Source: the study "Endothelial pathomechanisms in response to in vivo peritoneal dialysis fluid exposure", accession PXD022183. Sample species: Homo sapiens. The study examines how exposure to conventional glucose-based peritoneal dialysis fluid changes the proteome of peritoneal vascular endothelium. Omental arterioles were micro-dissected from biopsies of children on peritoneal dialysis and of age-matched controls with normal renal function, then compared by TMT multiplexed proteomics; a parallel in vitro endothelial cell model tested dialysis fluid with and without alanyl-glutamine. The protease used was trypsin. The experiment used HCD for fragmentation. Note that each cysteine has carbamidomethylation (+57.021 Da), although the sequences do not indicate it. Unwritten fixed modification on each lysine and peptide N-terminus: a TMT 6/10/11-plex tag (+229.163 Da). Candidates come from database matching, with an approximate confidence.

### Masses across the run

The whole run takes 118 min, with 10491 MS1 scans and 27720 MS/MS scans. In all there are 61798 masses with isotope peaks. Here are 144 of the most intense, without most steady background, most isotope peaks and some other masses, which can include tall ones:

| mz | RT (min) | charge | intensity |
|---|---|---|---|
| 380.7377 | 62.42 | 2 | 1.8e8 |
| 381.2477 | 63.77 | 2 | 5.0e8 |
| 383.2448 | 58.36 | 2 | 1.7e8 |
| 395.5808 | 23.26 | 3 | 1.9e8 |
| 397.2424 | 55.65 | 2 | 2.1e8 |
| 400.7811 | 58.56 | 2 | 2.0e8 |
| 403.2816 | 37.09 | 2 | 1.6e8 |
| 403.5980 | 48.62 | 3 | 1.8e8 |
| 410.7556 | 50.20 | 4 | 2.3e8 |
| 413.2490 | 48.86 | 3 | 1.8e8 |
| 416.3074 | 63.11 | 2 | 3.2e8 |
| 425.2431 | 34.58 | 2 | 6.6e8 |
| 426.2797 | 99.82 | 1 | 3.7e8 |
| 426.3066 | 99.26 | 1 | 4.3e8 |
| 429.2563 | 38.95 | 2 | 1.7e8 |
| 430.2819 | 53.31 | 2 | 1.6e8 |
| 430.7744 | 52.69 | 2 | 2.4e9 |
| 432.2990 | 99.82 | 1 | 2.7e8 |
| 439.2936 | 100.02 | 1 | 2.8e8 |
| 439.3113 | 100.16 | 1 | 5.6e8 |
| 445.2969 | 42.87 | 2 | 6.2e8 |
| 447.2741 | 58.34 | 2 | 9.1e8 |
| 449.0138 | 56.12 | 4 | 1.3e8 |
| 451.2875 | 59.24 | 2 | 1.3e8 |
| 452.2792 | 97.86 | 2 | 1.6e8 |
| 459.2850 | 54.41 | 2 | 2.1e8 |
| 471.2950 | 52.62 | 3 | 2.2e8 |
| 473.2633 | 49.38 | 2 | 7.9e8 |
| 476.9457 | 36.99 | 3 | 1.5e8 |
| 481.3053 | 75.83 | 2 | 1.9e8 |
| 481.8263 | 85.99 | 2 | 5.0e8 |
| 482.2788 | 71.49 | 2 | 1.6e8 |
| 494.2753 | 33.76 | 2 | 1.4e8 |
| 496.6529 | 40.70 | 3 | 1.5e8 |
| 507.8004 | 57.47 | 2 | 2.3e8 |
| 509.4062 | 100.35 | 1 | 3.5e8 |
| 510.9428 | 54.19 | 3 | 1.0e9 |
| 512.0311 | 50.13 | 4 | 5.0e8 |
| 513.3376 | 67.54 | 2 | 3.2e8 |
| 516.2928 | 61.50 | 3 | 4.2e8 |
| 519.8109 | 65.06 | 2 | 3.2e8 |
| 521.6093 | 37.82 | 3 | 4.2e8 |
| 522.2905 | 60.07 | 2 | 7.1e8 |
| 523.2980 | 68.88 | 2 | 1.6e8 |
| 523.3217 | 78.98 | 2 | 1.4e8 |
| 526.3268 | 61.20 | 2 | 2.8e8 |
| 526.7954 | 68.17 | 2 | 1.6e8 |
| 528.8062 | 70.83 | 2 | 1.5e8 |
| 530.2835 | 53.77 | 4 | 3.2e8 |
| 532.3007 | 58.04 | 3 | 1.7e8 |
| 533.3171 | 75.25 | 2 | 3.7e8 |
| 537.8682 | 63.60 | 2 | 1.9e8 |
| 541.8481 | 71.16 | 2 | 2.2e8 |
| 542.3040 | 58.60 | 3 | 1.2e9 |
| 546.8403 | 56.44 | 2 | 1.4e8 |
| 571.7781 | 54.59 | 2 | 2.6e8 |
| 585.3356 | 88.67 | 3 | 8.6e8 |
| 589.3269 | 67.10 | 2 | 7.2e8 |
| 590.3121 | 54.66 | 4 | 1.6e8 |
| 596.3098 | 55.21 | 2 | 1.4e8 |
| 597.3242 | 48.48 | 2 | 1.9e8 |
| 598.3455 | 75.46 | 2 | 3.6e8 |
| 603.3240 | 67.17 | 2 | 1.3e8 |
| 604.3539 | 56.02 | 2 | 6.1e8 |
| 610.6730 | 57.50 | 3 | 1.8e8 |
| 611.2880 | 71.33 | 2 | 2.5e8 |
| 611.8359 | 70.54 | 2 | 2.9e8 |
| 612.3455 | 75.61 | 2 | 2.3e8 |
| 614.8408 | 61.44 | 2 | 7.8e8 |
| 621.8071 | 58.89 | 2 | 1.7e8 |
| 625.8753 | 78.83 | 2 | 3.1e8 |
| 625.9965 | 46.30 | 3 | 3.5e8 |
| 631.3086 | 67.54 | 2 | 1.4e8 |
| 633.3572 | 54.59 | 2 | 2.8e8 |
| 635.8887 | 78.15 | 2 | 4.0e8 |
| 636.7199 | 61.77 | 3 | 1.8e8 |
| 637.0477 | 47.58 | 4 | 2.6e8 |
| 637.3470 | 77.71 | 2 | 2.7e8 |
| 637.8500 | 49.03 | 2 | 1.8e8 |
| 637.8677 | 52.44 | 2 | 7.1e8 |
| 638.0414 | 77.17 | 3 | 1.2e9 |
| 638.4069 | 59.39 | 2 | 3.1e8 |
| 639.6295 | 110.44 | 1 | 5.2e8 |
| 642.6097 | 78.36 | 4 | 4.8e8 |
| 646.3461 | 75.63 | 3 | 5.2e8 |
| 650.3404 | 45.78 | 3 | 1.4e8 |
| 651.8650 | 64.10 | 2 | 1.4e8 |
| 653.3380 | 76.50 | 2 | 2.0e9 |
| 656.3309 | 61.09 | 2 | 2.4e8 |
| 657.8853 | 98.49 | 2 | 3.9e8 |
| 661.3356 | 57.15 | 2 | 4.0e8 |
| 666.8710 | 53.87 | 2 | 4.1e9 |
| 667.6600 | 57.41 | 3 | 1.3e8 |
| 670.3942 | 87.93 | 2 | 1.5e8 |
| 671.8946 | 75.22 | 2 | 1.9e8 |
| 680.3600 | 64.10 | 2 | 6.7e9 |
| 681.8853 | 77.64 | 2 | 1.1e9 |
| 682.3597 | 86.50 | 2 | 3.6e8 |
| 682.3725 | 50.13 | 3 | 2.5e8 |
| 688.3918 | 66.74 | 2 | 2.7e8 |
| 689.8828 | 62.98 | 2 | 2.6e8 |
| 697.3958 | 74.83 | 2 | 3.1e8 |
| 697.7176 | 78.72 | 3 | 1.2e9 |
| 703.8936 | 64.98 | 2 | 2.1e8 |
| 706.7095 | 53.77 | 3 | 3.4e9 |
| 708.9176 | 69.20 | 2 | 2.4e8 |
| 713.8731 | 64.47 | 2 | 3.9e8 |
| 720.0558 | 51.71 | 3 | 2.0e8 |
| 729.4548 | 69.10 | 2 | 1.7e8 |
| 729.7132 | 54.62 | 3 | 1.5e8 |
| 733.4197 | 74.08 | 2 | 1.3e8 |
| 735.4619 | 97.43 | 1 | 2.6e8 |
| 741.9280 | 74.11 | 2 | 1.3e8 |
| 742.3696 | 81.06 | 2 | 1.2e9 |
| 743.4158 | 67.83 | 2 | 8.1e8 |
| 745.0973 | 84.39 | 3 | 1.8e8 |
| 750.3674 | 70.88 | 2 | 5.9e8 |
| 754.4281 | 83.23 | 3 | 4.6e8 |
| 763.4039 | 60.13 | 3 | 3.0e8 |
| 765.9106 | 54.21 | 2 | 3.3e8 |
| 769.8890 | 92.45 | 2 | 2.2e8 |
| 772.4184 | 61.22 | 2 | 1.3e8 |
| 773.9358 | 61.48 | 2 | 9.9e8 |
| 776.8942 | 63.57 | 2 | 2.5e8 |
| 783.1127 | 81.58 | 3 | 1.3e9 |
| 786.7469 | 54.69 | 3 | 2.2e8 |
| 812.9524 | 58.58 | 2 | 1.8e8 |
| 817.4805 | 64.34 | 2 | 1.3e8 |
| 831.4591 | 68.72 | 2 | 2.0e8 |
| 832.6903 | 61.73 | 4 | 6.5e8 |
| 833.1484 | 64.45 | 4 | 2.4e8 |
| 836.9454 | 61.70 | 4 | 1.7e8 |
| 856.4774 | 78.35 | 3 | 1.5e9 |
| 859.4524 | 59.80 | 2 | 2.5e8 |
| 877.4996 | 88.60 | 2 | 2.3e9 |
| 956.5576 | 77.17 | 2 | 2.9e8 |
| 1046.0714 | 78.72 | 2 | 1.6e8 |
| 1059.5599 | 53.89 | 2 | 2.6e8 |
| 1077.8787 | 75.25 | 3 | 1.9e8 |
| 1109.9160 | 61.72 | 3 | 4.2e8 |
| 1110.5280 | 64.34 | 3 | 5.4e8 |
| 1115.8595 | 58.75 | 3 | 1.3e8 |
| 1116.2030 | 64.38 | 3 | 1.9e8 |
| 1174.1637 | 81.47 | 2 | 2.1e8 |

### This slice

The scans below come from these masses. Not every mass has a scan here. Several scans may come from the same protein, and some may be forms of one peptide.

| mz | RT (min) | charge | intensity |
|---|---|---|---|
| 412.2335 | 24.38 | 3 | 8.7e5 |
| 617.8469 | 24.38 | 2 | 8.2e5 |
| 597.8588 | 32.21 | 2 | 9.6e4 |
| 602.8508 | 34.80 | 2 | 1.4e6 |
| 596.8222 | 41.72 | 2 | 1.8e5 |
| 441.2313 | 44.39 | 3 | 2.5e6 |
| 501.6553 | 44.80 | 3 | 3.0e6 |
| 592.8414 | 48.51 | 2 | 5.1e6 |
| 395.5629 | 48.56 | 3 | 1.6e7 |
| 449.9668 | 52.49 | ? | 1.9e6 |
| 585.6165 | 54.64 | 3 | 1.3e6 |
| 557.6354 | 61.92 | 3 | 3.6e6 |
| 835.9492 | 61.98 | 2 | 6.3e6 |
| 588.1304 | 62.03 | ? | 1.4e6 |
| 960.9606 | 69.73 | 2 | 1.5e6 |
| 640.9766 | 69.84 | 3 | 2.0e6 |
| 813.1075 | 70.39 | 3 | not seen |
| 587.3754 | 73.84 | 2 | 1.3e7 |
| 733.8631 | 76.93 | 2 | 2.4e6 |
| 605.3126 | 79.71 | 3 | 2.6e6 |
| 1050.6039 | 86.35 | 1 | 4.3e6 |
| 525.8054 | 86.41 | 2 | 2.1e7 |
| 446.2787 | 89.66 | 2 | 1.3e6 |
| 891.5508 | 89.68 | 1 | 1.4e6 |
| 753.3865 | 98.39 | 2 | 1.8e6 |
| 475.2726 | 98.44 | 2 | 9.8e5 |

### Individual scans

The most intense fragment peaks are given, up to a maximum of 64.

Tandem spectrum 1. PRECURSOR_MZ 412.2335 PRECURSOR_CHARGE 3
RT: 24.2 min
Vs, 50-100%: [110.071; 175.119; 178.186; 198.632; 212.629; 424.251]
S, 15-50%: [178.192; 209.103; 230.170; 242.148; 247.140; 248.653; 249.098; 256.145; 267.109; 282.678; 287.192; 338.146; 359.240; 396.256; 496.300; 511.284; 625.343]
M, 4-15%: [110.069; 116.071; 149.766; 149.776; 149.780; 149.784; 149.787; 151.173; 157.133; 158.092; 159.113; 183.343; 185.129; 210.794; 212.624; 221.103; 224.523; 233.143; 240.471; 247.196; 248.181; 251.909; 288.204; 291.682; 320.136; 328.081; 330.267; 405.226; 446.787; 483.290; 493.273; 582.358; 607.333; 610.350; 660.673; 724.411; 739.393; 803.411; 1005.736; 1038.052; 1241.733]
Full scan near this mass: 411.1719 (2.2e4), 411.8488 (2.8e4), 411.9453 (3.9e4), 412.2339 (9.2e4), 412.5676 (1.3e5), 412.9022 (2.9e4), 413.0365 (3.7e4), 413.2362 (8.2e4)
Candidate peptides:
  GHSVEHALR, probability 99%
Protein: Heat shock 70 kDa protein 12A (HSPA12A, O43301)
Ion assignments: 110.071 is imm. H | 157.133 is internal AL-CO | 158.092 is y1-NH3 | 175.119 is y1 | 185.129 is internal AL | 209.103 is internal HA | 212.629 is b2++ | 230.170 is cleaved tag | 247.140 is b3-H2O++ | 248.653 is y4++ | 249.098 is internal EH-H2O | 256.145 is b3++ | 267.109 is internal EH | 287.192 is b1 | 288.204 is y2 | 320.136 is internal EHA-H2O | 338.146 is internal EHA | 359.240 is y3 | 396.256 is a2 | 424.251 is b2 | 483.290 is a3 | 493.273 is b3-H2O | 496.300 is y4 | 511.284 is b3 | 582.358 is a4 | 607.333 is y5-H2O | 610.350 is b4 | 625.343 is y5 | 724.411 is y6 | 739.393 is b5

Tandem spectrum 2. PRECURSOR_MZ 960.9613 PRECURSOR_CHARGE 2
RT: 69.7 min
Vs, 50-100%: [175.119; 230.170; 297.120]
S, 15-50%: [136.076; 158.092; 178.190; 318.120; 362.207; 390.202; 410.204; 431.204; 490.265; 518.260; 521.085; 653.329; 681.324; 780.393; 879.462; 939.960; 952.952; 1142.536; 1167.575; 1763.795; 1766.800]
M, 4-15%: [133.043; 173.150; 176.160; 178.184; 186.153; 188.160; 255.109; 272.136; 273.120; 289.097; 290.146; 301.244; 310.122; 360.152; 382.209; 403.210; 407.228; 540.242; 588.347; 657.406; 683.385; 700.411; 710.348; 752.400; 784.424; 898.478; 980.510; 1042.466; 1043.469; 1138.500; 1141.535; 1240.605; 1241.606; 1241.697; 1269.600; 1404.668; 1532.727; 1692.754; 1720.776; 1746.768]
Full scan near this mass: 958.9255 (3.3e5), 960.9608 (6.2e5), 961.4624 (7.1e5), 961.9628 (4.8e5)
Candidate peptides:
  CQYVVTCAGLYSDR, probability 99%
Protein: L-2-hydroxyglutarate dehydrogenase, mitochondrial (L2HGDH, Q9H9P8)
Ion assignments: 133.043 is imm. C(cam) | 136.076 is imm. Y | 158.092 is y1-NH3 | 175.119 is y1 | 230.170 is cleaved tag | 272.136 is y2-H2O | 273.120 is y2-NH3 | 289.097 is internal CAG | 290.146 is y2 | 360.152 is y3-NH3 | 362.207 is a1 | 390.202 is b1 | 490.265 is a2 | 518.260 is b2 | 540.242 is y4 | 653.329 is y5 | 681.324 is b3 | 710.348 is y6 | 752.400 is a4 | 780.393 is b4 | 879.462 is b5 | 980.510 is b6 | 1042.466 is y9 | 1141.535 is y10 | 1142.536 is y10 13C | 1240.605 is y11

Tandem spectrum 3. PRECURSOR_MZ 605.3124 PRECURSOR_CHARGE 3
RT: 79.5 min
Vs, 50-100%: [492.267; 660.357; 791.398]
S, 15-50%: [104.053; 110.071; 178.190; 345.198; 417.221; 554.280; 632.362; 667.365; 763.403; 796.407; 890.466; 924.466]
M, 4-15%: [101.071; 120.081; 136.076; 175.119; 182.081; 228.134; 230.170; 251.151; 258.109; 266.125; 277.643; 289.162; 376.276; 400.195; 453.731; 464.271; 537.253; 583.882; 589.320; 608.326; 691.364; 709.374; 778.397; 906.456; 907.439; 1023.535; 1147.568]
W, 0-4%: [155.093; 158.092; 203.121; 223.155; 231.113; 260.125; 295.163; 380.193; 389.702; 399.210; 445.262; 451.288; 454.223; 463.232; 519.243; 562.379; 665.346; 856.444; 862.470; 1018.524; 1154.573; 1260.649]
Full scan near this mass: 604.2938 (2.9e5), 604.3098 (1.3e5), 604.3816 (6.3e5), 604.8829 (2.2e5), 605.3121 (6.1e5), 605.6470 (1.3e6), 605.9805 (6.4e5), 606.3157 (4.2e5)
Candidate peptides:
  DFPAMVQELHQGGR, probability 99%
Protein: Lysosomal alpha-glucosidase (GAA, P10253)
Ion assignments: 101.071 is imm. Q | 104.053 is imm. M | 110.071 is imm. H | 120.081 is imm. F | 158.092 is y1-NH3 | 175.119 is y1 | 223.155 is internal LH-CO | 228.134 is internal VQ | 230.170 is cleaved tag | 251.151 is internal LH | 258.109 is internal QE | 266.125 is internal HQ | 277.643 is y5++ | 289.162 is y3 | 345.198 is b1 | 380.193 is internal ELH | 389.702 is y7-H2O++ | 399.210 is y4-H2O | 400.195 is y4-NH3 | 417.221 is y4 | 453.731 is y8-H2O++ | 454.223 is y8-NH3++ | 464.271 is a2 | 492.267 is b2 | 537.253 is y5-NH3 | 554.280 is y5 | 589.320 is b3 | 632.362 is a4 | 660.357 is b4 | 667.365 is y6 | 763.403 is a5 | 778.397 is y7-H2O | 791.398 is b5 | 796.407 is y7 | 862.470 is a6 | 890.466 is b6 | 906.456 is y8-H2O | 907.439 is y8-NH3 | 924.466 is y8 | 1018.524 is b7 | 1023.535 is y9 | 1147.568 is b8 | 1154.573 is y10 | 1260.649 is b9

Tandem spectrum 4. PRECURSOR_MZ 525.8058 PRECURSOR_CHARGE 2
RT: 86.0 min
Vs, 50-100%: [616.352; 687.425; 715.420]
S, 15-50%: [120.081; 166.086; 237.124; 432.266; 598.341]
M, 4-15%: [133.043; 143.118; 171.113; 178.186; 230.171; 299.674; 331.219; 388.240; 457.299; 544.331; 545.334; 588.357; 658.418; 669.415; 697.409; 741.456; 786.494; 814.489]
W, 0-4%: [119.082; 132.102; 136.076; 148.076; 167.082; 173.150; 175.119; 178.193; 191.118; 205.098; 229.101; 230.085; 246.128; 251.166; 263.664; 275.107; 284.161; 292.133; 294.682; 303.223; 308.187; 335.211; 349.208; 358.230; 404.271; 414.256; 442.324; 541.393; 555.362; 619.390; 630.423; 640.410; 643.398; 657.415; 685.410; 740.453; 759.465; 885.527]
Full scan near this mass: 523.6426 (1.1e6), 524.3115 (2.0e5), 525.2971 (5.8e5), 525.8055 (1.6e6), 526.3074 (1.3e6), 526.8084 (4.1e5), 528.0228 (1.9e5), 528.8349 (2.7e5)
Candidate peptides:
  TTPSVVAF, probability 99%
Protein: Stress-70 protein, mitochondrial (HSPA9, P38646)
Ion assignments: 120.081 is imm. F | 143.118 is internal VA-CO | 148.076 is y1-H2O | 166.086 is y1 | 171.113 is internal VA | 230.171 is cleaved tag | 237.124 is y2 | 284.161 is internal PSV | 303.223 is a1 | 331.219 is b1 | 404.271 is a2 | 414.256 is b2-H2O | 432.266 is b2 | 588.357 is a4 | 598.341 is b4-H2O | 616.352 is b4 | 687.425 is a5 | 697.409 is b5-H2O | 715.420 is b5 | 786.494 is a6 | 814.489 is b6 | 885.527 is b7

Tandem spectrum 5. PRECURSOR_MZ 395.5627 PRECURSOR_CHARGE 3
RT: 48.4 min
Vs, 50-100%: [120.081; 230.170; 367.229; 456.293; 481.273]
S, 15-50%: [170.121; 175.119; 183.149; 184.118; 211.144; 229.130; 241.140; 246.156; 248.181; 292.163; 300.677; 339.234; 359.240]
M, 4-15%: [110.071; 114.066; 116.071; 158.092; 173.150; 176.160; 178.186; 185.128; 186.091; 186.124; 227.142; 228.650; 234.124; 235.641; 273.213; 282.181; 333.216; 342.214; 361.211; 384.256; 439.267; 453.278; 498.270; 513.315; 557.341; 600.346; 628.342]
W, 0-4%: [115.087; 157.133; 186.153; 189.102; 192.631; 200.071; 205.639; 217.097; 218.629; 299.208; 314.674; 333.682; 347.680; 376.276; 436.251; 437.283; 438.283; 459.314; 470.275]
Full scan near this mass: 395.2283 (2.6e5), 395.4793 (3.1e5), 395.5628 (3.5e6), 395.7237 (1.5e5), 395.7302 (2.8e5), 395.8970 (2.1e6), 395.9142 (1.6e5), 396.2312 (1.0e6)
Candidate peptides:
  HNFTPLAR, probability 99%
Protein: 3-ketoacyl-CoA thiolase, mitochondrial (ACAA2, P42765)
Ion assignments: 110.071 is imm. H | 120.081 is imm. F | 157.133 is internal LA-CO | 158.092 is y1-NH3 | 175.119 is y1 | 183.149 is internal PL-CO | 184.118 is b1++ | 185.128 is internal LA | 211.144 is internal PL | 228.650 is y4++ | 229.130 is y2-NH3 | 230.170 is cleaved tag | 241.140 is b2++ | 246.156 is y2 | 282.181 is internal PLA | 314.674 is b3++ | 339.234 is a1 | 342.214 is y3-NH3 | 359.240 is y3 | 367.229 is b1 | 438.283 is y4-H2O | 439.267 is y4-NH3 | 453.278 is a2 | 456.293 is y4 | 481.273 is b2 | 557.341 is y5 | 600.346 is a3 | 628.342 is b3

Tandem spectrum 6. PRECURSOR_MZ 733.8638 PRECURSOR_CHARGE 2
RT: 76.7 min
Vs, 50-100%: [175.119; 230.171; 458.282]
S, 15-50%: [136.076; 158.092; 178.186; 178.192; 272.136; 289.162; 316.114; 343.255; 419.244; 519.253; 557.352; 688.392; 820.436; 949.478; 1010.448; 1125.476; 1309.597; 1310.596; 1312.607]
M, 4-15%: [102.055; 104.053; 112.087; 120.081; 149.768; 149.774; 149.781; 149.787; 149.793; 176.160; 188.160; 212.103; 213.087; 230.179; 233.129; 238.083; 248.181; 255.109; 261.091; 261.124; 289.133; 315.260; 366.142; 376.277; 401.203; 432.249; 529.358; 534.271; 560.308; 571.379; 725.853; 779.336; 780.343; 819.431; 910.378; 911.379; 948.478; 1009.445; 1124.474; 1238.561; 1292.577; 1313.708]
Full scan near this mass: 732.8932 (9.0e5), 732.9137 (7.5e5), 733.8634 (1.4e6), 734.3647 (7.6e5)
Candidate peptides:
  LDVMMETENR, probability 99%
Protein: Lysosomal alpha-glucosidase (GAA, P10253)
Ion assignments: 102.055 is imm. E | 104.053 is imm. M | 112.087 is imm. R-NH3 | 158.092 is y1-NH3 | 175.119 is y1 | 230.171 is cleaved tag | 272.136 is y2-NH3 | 289.162 is y2 | 315.260 is a1 | 343.255 is b1 | 458.282 is b2 | 519.253 is y4 | 529.358 is a3 | 557.352 is b3 | 688.392 is b4 | 779.336 is y6 | 819.431 is b5 | 910.378 is y7 | 948.478 is b6 | 1009.445 is y8 | 1124.474 is y9

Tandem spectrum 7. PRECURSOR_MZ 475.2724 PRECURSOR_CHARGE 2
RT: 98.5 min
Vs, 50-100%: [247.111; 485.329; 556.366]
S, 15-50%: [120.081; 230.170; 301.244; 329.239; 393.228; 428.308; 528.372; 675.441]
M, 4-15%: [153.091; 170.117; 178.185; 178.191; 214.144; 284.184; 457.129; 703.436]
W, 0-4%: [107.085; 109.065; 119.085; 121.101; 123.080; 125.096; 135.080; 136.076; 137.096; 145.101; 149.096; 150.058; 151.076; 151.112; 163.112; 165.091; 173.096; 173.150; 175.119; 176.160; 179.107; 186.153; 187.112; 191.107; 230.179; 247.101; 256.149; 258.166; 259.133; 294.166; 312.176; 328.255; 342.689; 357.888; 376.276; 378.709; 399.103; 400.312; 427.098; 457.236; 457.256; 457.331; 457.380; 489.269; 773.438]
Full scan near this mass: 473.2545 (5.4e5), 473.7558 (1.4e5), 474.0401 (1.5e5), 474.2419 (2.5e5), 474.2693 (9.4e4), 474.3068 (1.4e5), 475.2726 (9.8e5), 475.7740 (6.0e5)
Candidate peptides:
  VVGAFPM, probability 95%
Protein: Optic atrophy 3 protein (OPA3, Q9H6K4)
Ion assignments: 120.081 is imm. F | 150.058 is y1 | 230.170 is cleaved tag | 247.111 is y2 | 301.244 is a1 | 329.239 is b1 | 400.312 is a2 | 428.308 is b2 | 457.331 is a3 | 485.329 is b3 | 528.372 is a4 | 556.366 is b4 | 675.441 is a5 | 703.436 is b5

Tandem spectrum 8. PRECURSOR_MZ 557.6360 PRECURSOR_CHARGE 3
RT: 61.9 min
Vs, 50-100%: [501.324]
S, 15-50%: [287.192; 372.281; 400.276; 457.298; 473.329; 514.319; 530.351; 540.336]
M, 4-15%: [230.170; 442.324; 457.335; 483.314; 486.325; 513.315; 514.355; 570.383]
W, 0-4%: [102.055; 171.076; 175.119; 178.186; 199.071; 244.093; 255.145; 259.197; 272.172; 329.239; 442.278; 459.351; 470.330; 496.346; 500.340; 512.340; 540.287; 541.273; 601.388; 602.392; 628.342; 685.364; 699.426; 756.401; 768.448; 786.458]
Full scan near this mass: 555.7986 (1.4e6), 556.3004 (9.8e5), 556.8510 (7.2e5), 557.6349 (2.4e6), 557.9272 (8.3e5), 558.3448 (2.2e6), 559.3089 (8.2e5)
Candidate peptides:
  VIQESEAGDAGLPR, probability 90%
Protein: Isoform 2 of Synaptopodin-2 (SYNPO2, Q9UMS6-2) (or a close relative)
Ion assignments: 102.055 is imm. E | 175.119 is y1 | 230.170 is cleaved tag | 255.145 is y2-NH3 | 272.172 is y2 | 329.239 is b1 | 442.278 is y4 | 442.324 is b2 | 513.315 is y5 | 570.383 is b3 | 628.342 is y6 | 685.364 is y7 | 699.426 is b4 | 756.401 is y8 | 768.448 is b5-H2O | 786.458 is b5

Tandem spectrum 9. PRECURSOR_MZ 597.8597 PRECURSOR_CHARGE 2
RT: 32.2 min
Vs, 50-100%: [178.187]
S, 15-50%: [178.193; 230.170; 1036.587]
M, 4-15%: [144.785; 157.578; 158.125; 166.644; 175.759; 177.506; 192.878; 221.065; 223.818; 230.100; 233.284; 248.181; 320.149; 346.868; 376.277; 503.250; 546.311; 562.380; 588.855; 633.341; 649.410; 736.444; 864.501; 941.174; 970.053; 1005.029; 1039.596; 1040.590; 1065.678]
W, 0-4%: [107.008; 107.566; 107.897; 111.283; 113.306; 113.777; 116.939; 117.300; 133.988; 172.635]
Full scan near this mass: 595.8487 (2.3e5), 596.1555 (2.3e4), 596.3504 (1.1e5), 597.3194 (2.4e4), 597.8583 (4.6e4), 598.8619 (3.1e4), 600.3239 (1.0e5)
Candidate peptides:
  TQSSVSK, probability 99%
Protein: Isoform 2 of Synaptopodin-2 (SYNPO2, Q9UMS6-2) (or a close relative)
Ion assignments: 230.170 is cleaved tag | 376.277 is y1 | 546.311 is b3 | 562.380 is y3 | 588.855 is precursor-H2O++ | 633.341 is b4 | 649.410 is y4 | 736.444 is y5 | 864.501 is y6

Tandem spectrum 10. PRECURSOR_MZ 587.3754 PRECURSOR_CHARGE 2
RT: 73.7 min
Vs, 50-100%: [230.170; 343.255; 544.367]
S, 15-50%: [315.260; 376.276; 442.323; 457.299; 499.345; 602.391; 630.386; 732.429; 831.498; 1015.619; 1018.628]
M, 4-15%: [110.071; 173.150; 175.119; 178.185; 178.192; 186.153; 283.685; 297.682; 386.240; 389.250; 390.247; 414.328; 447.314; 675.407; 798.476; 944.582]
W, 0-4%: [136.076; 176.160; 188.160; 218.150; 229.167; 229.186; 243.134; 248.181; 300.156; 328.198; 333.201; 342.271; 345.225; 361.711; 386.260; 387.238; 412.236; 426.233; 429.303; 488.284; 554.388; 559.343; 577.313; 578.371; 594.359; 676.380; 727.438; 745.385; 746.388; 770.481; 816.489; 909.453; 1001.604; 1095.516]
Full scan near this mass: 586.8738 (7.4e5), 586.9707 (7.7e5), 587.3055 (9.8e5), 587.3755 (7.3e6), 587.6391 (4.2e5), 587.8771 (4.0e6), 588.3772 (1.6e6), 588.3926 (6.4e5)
Candidate peptides:
  LVGMPAK, probability 99%
Protein: Stress-70 protein, mitochondrial (HSPA9, P38646)
Ion assignments: 230.170 is cleaved tag | 315.260 is a1 | 343.255 is b1 | 376.276 is y1 | 414.328 is a2 | 429.303 is y2-H2O | 442.323 is b2 | 447.314 is y2 | 499.345 is b3 | 544.367 is y3 | 578.371 is precursor-H2O++ | 602.391 is a4 | 630.386 is b4 | 675.407 is y4 | 727.438 is b5 | 732.429 is y5 | 770.481 is a6 | 798.476 is b6 | 831.498 is y6

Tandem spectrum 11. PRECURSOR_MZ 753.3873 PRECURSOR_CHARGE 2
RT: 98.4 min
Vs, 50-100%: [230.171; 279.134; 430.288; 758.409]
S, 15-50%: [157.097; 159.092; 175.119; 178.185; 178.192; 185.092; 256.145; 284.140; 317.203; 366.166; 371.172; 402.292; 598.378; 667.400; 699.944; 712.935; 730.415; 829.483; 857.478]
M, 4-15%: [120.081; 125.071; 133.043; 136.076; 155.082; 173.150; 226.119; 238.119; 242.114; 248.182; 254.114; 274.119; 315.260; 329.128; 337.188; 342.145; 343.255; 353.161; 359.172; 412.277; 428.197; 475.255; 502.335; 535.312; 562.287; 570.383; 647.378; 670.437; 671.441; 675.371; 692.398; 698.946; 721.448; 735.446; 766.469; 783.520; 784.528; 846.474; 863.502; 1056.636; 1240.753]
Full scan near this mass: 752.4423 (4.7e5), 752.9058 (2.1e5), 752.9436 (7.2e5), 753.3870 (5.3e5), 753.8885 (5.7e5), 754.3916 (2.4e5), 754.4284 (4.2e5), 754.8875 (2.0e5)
Candidate peptides:
  SIPACVPWSPY, probability 99%
Protein: Complement factor I (CFI, P05156)
Ion assignments: 133.043 is imm. C(cam) | 136.076 is imm. Y | 159.092 is imm. W | 230.171 is cleaved tag | 279.134 is y2 | 317.203 is b1 | 329.128 is internal PAC | 353.161 is internal PWS-H2O | 366.166 is y3 | 371.172 is internal PWS | 402.292 is a2 | 412.277 is b2-H2O | 428.197 is internal PACV | 430.288 is b2 | 570.383 is a4 | 598.378 is b4 | 730.415 is a5 | 758.409 is b5 | 829.483 is a6 | 857.478 is b6

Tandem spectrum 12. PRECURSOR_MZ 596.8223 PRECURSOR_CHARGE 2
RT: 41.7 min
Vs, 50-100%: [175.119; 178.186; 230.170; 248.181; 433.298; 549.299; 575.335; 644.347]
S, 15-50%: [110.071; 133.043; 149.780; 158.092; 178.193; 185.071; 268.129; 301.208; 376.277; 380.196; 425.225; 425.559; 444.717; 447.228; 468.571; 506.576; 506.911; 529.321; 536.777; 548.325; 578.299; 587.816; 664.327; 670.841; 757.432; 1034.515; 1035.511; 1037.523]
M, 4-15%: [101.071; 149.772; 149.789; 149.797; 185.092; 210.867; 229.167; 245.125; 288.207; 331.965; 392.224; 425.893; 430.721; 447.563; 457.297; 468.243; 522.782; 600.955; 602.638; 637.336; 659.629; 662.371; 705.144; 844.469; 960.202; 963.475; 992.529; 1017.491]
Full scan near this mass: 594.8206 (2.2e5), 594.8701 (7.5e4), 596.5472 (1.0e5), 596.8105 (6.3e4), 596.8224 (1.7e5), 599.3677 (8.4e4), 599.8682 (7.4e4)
Candidate peptides:
  AVEDISSSR, probability 98%
Protein: Baculoviral IAP repeat-containing protein 2 (BIRC2, Q13490)
Ion assignments: 158.092 is y1-NH3 | 175.119 is y1 | 230.170 is cleaved tag | 245.125 is y2-NH3 | 301.208 is b1 | 529.321 is b3 | 549.299 is y5 | 587.816 is precursor-H2O++ | 644.347 is b4 | 664.327 is y6 | 757.432 is b5 | 844.469 is b6

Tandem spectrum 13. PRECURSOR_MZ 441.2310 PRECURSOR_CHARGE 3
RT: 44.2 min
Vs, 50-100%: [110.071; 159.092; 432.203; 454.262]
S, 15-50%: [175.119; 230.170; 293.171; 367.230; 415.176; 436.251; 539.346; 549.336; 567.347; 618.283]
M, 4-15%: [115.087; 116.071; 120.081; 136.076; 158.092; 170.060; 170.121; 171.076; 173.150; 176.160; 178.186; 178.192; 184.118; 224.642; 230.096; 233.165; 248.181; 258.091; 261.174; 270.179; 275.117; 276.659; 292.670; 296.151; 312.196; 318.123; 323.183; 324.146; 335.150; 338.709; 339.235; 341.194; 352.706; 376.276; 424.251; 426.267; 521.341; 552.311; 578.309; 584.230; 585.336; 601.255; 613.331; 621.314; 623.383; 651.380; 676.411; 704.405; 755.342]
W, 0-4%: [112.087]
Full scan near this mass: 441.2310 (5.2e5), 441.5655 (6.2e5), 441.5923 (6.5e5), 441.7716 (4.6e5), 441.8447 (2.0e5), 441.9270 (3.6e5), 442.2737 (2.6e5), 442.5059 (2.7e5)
Candidate peptides:
  HSIHWPCR, probability 99%
Protein: X-ray repair cross-complementing protein 5 (XRCC5, P13010)
Ion assignments: 110.071 is imm. H | 112.087 is imm. R-NH3 | 158.092 is y1-NH3 | 159.092 is imm. W | 175.119 is y1 | 184.118 is b1++ | 230.096 is internal PC-CO | 230.170 is cleaved tag | 258.091 is internal PC | 296.151 is internal HW-CO | 318.123 is y2-NH3 | 324.146 is internal HW | 335.150 is y2 | 339.235 is a1 | 352.706 is b4++ | 367.230 is b1 | 415.176 is y3-NH3 | 426.267 is a2 | 432.203 is y3 | 436.251 is b2-H2O | 454.262 is b2 | 539.346 is a3 | 549.336 is b3-H2O | 567.347 is b3 | 601.255 is y4-NH3 | 618.283 is y4 | 676.411 is a4 | 704.405 is b4 | 755.342 is y5

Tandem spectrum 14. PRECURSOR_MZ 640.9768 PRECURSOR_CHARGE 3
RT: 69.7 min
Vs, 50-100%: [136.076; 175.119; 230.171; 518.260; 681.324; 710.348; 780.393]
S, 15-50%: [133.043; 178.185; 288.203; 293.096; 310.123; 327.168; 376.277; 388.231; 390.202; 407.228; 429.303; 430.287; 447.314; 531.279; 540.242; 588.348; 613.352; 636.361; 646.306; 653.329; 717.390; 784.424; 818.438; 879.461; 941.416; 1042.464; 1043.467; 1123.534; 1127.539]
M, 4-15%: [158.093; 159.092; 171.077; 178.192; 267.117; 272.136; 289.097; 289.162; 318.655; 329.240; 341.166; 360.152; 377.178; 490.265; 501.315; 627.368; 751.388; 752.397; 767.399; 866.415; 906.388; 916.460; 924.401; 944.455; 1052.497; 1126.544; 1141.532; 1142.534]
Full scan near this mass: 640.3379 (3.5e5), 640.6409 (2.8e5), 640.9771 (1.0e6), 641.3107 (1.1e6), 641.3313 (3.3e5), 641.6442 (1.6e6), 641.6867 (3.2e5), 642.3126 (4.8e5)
The same neutral mass as scan 2, in a different charge state and at about the same time. The peaks in common include scan 2's b4, b5, y1, y4, y5, y6, y9 and y10.
Candidate peptides:
  CQYVVTCAGLYSDR, probability 99%
Protein: L-2-hydroxyglutarate dehydrogenase, mitochondrial (L2HGDH, Q9H9P8)
Ion assignments: 133.043 is imm. C(cam) | 136.076 is imm. Y | 158.093 is y1-NH3 | 175.119 is y1 | 230.171 is cleaved tag | 272.136 is y2-H2O | 289.097 is internal CAG | 318.655 is y5-NH3++ | 327.168 is y5++ | 360.152 is y3-NH3 | 377.178 is y3 | 390.202 is b1 | 490.265 is a2 | 518.260 is b2 | 540.242 is y4 | 653.329 is y5 | 681.324 is b3 | 710.348 is y6 | 752.397 is a4 | 780.393 is b4 | 879.461 is b5 | 941.416 is y8 | 1042.464 is y9 | 1043.467 is y9 13C | 1141.532 is y10 | 1142.534 is y10 13C

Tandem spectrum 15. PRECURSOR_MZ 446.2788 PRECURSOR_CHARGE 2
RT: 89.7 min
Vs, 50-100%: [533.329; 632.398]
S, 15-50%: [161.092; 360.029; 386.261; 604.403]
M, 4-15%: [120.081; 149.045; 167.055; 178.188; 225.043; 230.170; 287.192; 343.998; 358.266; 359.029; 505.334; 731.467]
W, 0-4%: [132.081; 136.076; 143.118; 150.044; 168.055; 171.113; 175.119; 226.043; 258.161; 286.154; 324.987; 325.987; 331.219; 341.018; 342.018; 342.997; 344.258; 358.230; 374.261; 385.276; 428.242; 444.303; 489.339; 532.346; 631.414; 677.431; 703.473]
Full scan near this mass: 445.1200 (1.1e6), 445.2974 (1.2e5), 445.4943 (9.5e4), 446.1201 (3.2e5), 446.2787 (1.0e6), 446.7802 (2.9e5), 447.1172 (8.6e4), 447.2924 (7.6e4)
Candidate peptides:
  GVFVVAA, probability 90%
Protein: 3-ketoacyl-CoA thiolase, mitochondrial (ACAA2, P42765)
Ion assignments: 120.081 is imm. F | 143.118 is internal VA-CO | 161.092 is y2 | 171.113 is internal VA | 230.170 is cleaved tag | 287.192 is b1 | 358.266 is a2 | 386.261 is b2 | 505.334 is a3 | 533.329 is b3 | 604.403 is a4 | 632.398 is b4 | 703.473 is a5 | 731.467 is b5

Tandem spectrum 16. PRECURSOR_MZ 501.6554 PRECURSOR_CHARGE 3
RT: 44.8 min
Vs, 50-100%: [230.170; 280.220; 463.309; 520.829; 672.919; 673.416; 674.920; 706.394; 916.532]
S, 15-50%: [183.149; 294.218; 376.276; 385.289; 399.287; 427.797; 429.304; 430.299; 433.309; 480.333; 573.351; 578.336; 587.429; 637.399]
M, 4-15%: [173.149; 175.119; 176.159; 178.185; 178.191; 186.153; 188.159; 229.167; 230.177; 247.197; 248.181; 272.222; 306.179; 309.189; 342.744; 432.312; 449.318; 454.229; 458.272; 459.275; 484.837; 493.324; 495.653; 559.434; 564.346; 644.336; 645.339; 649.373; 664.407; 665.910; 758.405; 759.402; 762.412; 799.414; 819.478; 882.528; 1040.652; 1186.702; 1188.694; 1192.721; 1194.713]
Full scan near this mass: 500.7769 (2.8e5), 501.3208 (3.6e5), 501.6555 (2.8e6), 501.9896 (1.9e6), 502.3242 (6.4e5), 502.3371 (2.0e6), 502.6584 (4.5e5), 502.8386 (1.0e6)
Candidate peptides:
  KPIGADSK, probability 99%
Protein: Four and a half LIM domains protein 1 (FHL1, Q13642)
Ion assignments: 230.170 is cleaved tag | 294.218 is b1++ | 342.744 is b2++ | 376.276 is y1 | 399.287 is b3++ | 427.797 is b4++ | 454.229 is internal PIGAD | 463.309 is y2 | 495.653 is precursor-H2O+++ | 520.829 is b6++ | 559.434 is a1 | 564.346 is b7++ | 578.336 is y3 | 587.429 is b1 | 649.373 is y4 | 706.394 is y5 | 819.478 is y6 | 916.532 is y7 | 1040.652 is b6

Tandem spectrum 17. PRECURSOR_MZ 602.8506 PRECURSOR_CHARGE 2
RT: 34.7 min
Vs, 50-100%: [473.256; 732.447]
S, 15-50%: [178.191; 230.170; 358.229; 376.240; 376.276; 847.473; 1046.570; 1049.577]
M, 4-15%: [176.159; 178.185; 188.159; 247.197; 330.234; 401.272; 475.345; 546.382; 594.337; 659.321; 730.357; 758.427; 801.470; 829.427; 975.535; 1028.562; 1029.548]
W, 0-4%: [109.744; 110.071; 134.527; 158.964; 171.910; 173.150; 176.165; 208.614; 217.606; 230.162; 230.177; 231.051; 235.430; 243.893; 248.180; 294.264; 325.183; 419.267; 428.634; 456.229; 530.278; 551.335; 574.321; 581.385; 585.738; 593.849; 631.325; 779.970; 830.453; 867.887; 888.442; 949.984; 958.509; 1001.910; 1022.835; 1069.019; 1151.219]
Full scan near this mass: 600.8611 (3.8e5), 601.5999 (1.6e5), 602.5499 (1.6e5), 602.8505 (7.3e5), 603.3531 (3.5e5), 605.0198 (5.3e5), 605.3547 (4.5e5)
Candidate peptides:
  ENDAAVK, probability 65%
Protein: Spermatogenesis-associated protein 17 (SPATA17, Q96L03), if the peptide is right
Ion assignments: 230.170 is cleaved tag | 376.276 is y1 | 456.229 is b2-NH3 | 473.256 is b2 | 475.345 is y2 | 546.382 is y3 | 593.849 is precursor-H2O++ | 594.337 is precursor-NH3++ | 631.325 is a4 | 659.321 is b4 | 730.357 is b5 | 732.447 is y5 | 829.427 is b6

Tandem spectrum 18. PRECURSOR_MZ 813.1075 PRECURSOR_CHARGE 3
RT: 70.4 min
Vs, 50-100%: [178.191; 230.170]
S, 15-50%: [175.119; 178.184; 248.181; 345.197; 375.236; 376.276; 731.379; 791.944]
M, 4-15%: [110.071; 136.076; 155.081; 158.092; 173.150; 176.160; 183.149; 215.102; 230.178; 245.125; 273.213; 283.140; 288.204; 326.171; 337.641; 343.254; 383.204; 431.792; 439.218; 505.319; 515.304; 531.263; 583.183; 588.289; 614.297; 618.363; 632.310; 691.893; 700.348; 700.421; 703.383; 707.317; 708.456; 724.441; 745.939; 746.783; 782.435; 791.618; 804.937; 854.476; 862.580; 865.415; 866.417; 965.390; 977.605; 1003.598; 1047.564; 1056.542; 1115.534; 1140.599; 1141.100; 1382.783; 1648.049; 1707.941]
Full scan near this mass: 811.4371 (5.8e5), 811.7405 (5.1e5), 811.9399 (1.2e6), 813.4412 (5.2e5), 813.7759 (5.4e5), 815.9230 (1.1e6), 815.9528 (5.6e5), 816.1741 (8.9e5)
Candidate peptides:
  N(deam)GETVPIDEQFDKEK, probability 80%
Protein: Kinesin-1 heavy chain (KIF5B, P33176), if the peptide is right
Ion assignments: 230.170 is cleaved tag | 326.171 is internal PID | 345.197 is b1 | 376.276 is y1 | 431.792 is y3++ | 505.319 is y2 | 531.263 is b3 | 614.297 is b4-H2O | 618.363 is y6-NH3++ | 632.310 is b4 | 703.383 is a5 | 731.379 is b5 | 862.580 is y3 | 977.605 is y4 | 1056.542 is b8

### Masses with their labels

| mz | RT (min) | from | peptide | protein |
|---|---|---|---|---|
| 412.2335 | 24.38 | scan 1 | GHSVEHALR | HSPA12A |
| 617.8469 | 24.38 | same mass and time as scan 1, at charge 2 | GHSVEHALR | HSPA12A |
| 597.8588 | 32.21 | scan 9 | TQSSVSK | SYNPO2 (or a close relative) |
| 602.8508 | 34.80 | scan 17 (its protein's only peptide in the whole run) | ENDAAVK (uncertain) | SPATA17, if the peptide is right (rests on one peptide) |
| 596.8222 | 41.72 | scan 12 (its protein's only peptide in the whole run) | AVEDISSSR | BIRC2 (rests on one peptide) |
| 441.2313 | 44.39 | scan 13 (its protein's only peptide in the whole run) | HSIHWPCR | XRCC5 (rests on one peptide) |
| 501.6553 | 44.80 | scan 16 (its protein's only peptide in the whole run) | KPIGADSK | FHL1 (rests on one peptide) |
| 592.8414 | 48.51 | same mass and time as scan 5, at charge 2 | HNFTPLAR | ACAA2 |
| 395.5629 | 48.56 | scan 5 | HNFTPLAR | ACAA2 |
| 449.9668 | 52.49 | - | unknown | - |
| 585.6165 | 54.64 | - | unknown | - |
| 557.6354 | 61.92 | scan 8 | VIQESEAGDAGLPR | SYNPO2 (or a close relative) |
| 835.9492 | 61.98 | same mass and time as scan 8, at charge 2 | VIQESEAGDAGLPR | SYNPO2 (or a close relative) |
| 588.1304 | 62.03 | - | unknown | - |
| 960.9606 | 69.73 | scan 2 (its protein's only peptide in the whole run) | CQYVVTCAGLYSDR | L2HGDH (rests on one peptide) |
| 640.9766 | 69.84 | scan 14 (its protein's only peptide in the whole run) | CQYVVTCAGLYSDR | L2HGDH (rests on one peptide) |
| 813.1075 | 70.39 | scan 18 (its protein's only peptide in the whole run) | N(deam)GETVPIDEQFDKEK (uncertain) | KIF5B, if the peptide is right (rests on one peptide) |
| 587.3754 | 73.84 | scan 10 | LVGMPAK | HSPA9 |
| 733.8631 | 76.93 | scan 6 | LDVMMETENR | GAA |
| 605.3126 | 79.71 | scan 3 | DFPAMVQELHQGGR | GAA |
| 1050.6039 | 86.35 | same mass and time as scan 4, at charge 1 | TTPSVVAF | HSPA9 |
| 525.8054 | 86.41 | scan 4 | TTPSVVAF | HSPA9 |
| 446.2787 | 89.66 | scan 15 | GVFVVAA | ACAA2 |
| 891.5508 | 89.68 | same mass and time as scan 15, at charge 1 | GVFVVAA | ACAA2 |
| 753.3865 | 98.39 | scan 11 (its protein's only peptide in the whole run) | SIPACVPWSPY | CFI (rests on one peptide) |
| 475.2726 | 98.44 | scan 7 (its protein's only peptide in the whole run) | VVGAFPM | OPA3 (rests on one peptide) |

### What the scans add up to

- Scans 3 and 6: 2 peptides of Lysosomal alpha-glucosidase (GAA, P10253). These scans cover residues 169-178 and 423-436 of its 952 residues.
- Scans 4 and 10: 2 peptides of Stress-70 protein, mitochondrial (HSPA9, P38646). These scans cover residues 86-93 and 100-106 of its 679 residues.
- Scans 5 and 15: 2 peptides of 3-ketoacyl-CoA thiolase, mitochondrial (ACAA2, P42765). These scans cover residues 6-12 and 271-278 of its 397 residues.
- Scans 8 and 9: 2 peptides of Isoform 2 of Synaptopodin-2 (SYNPO2, Q9UMS6-2). These scans cover residues 270-283 and 546-552 of its 1261 residues. Each could also come from a close relative.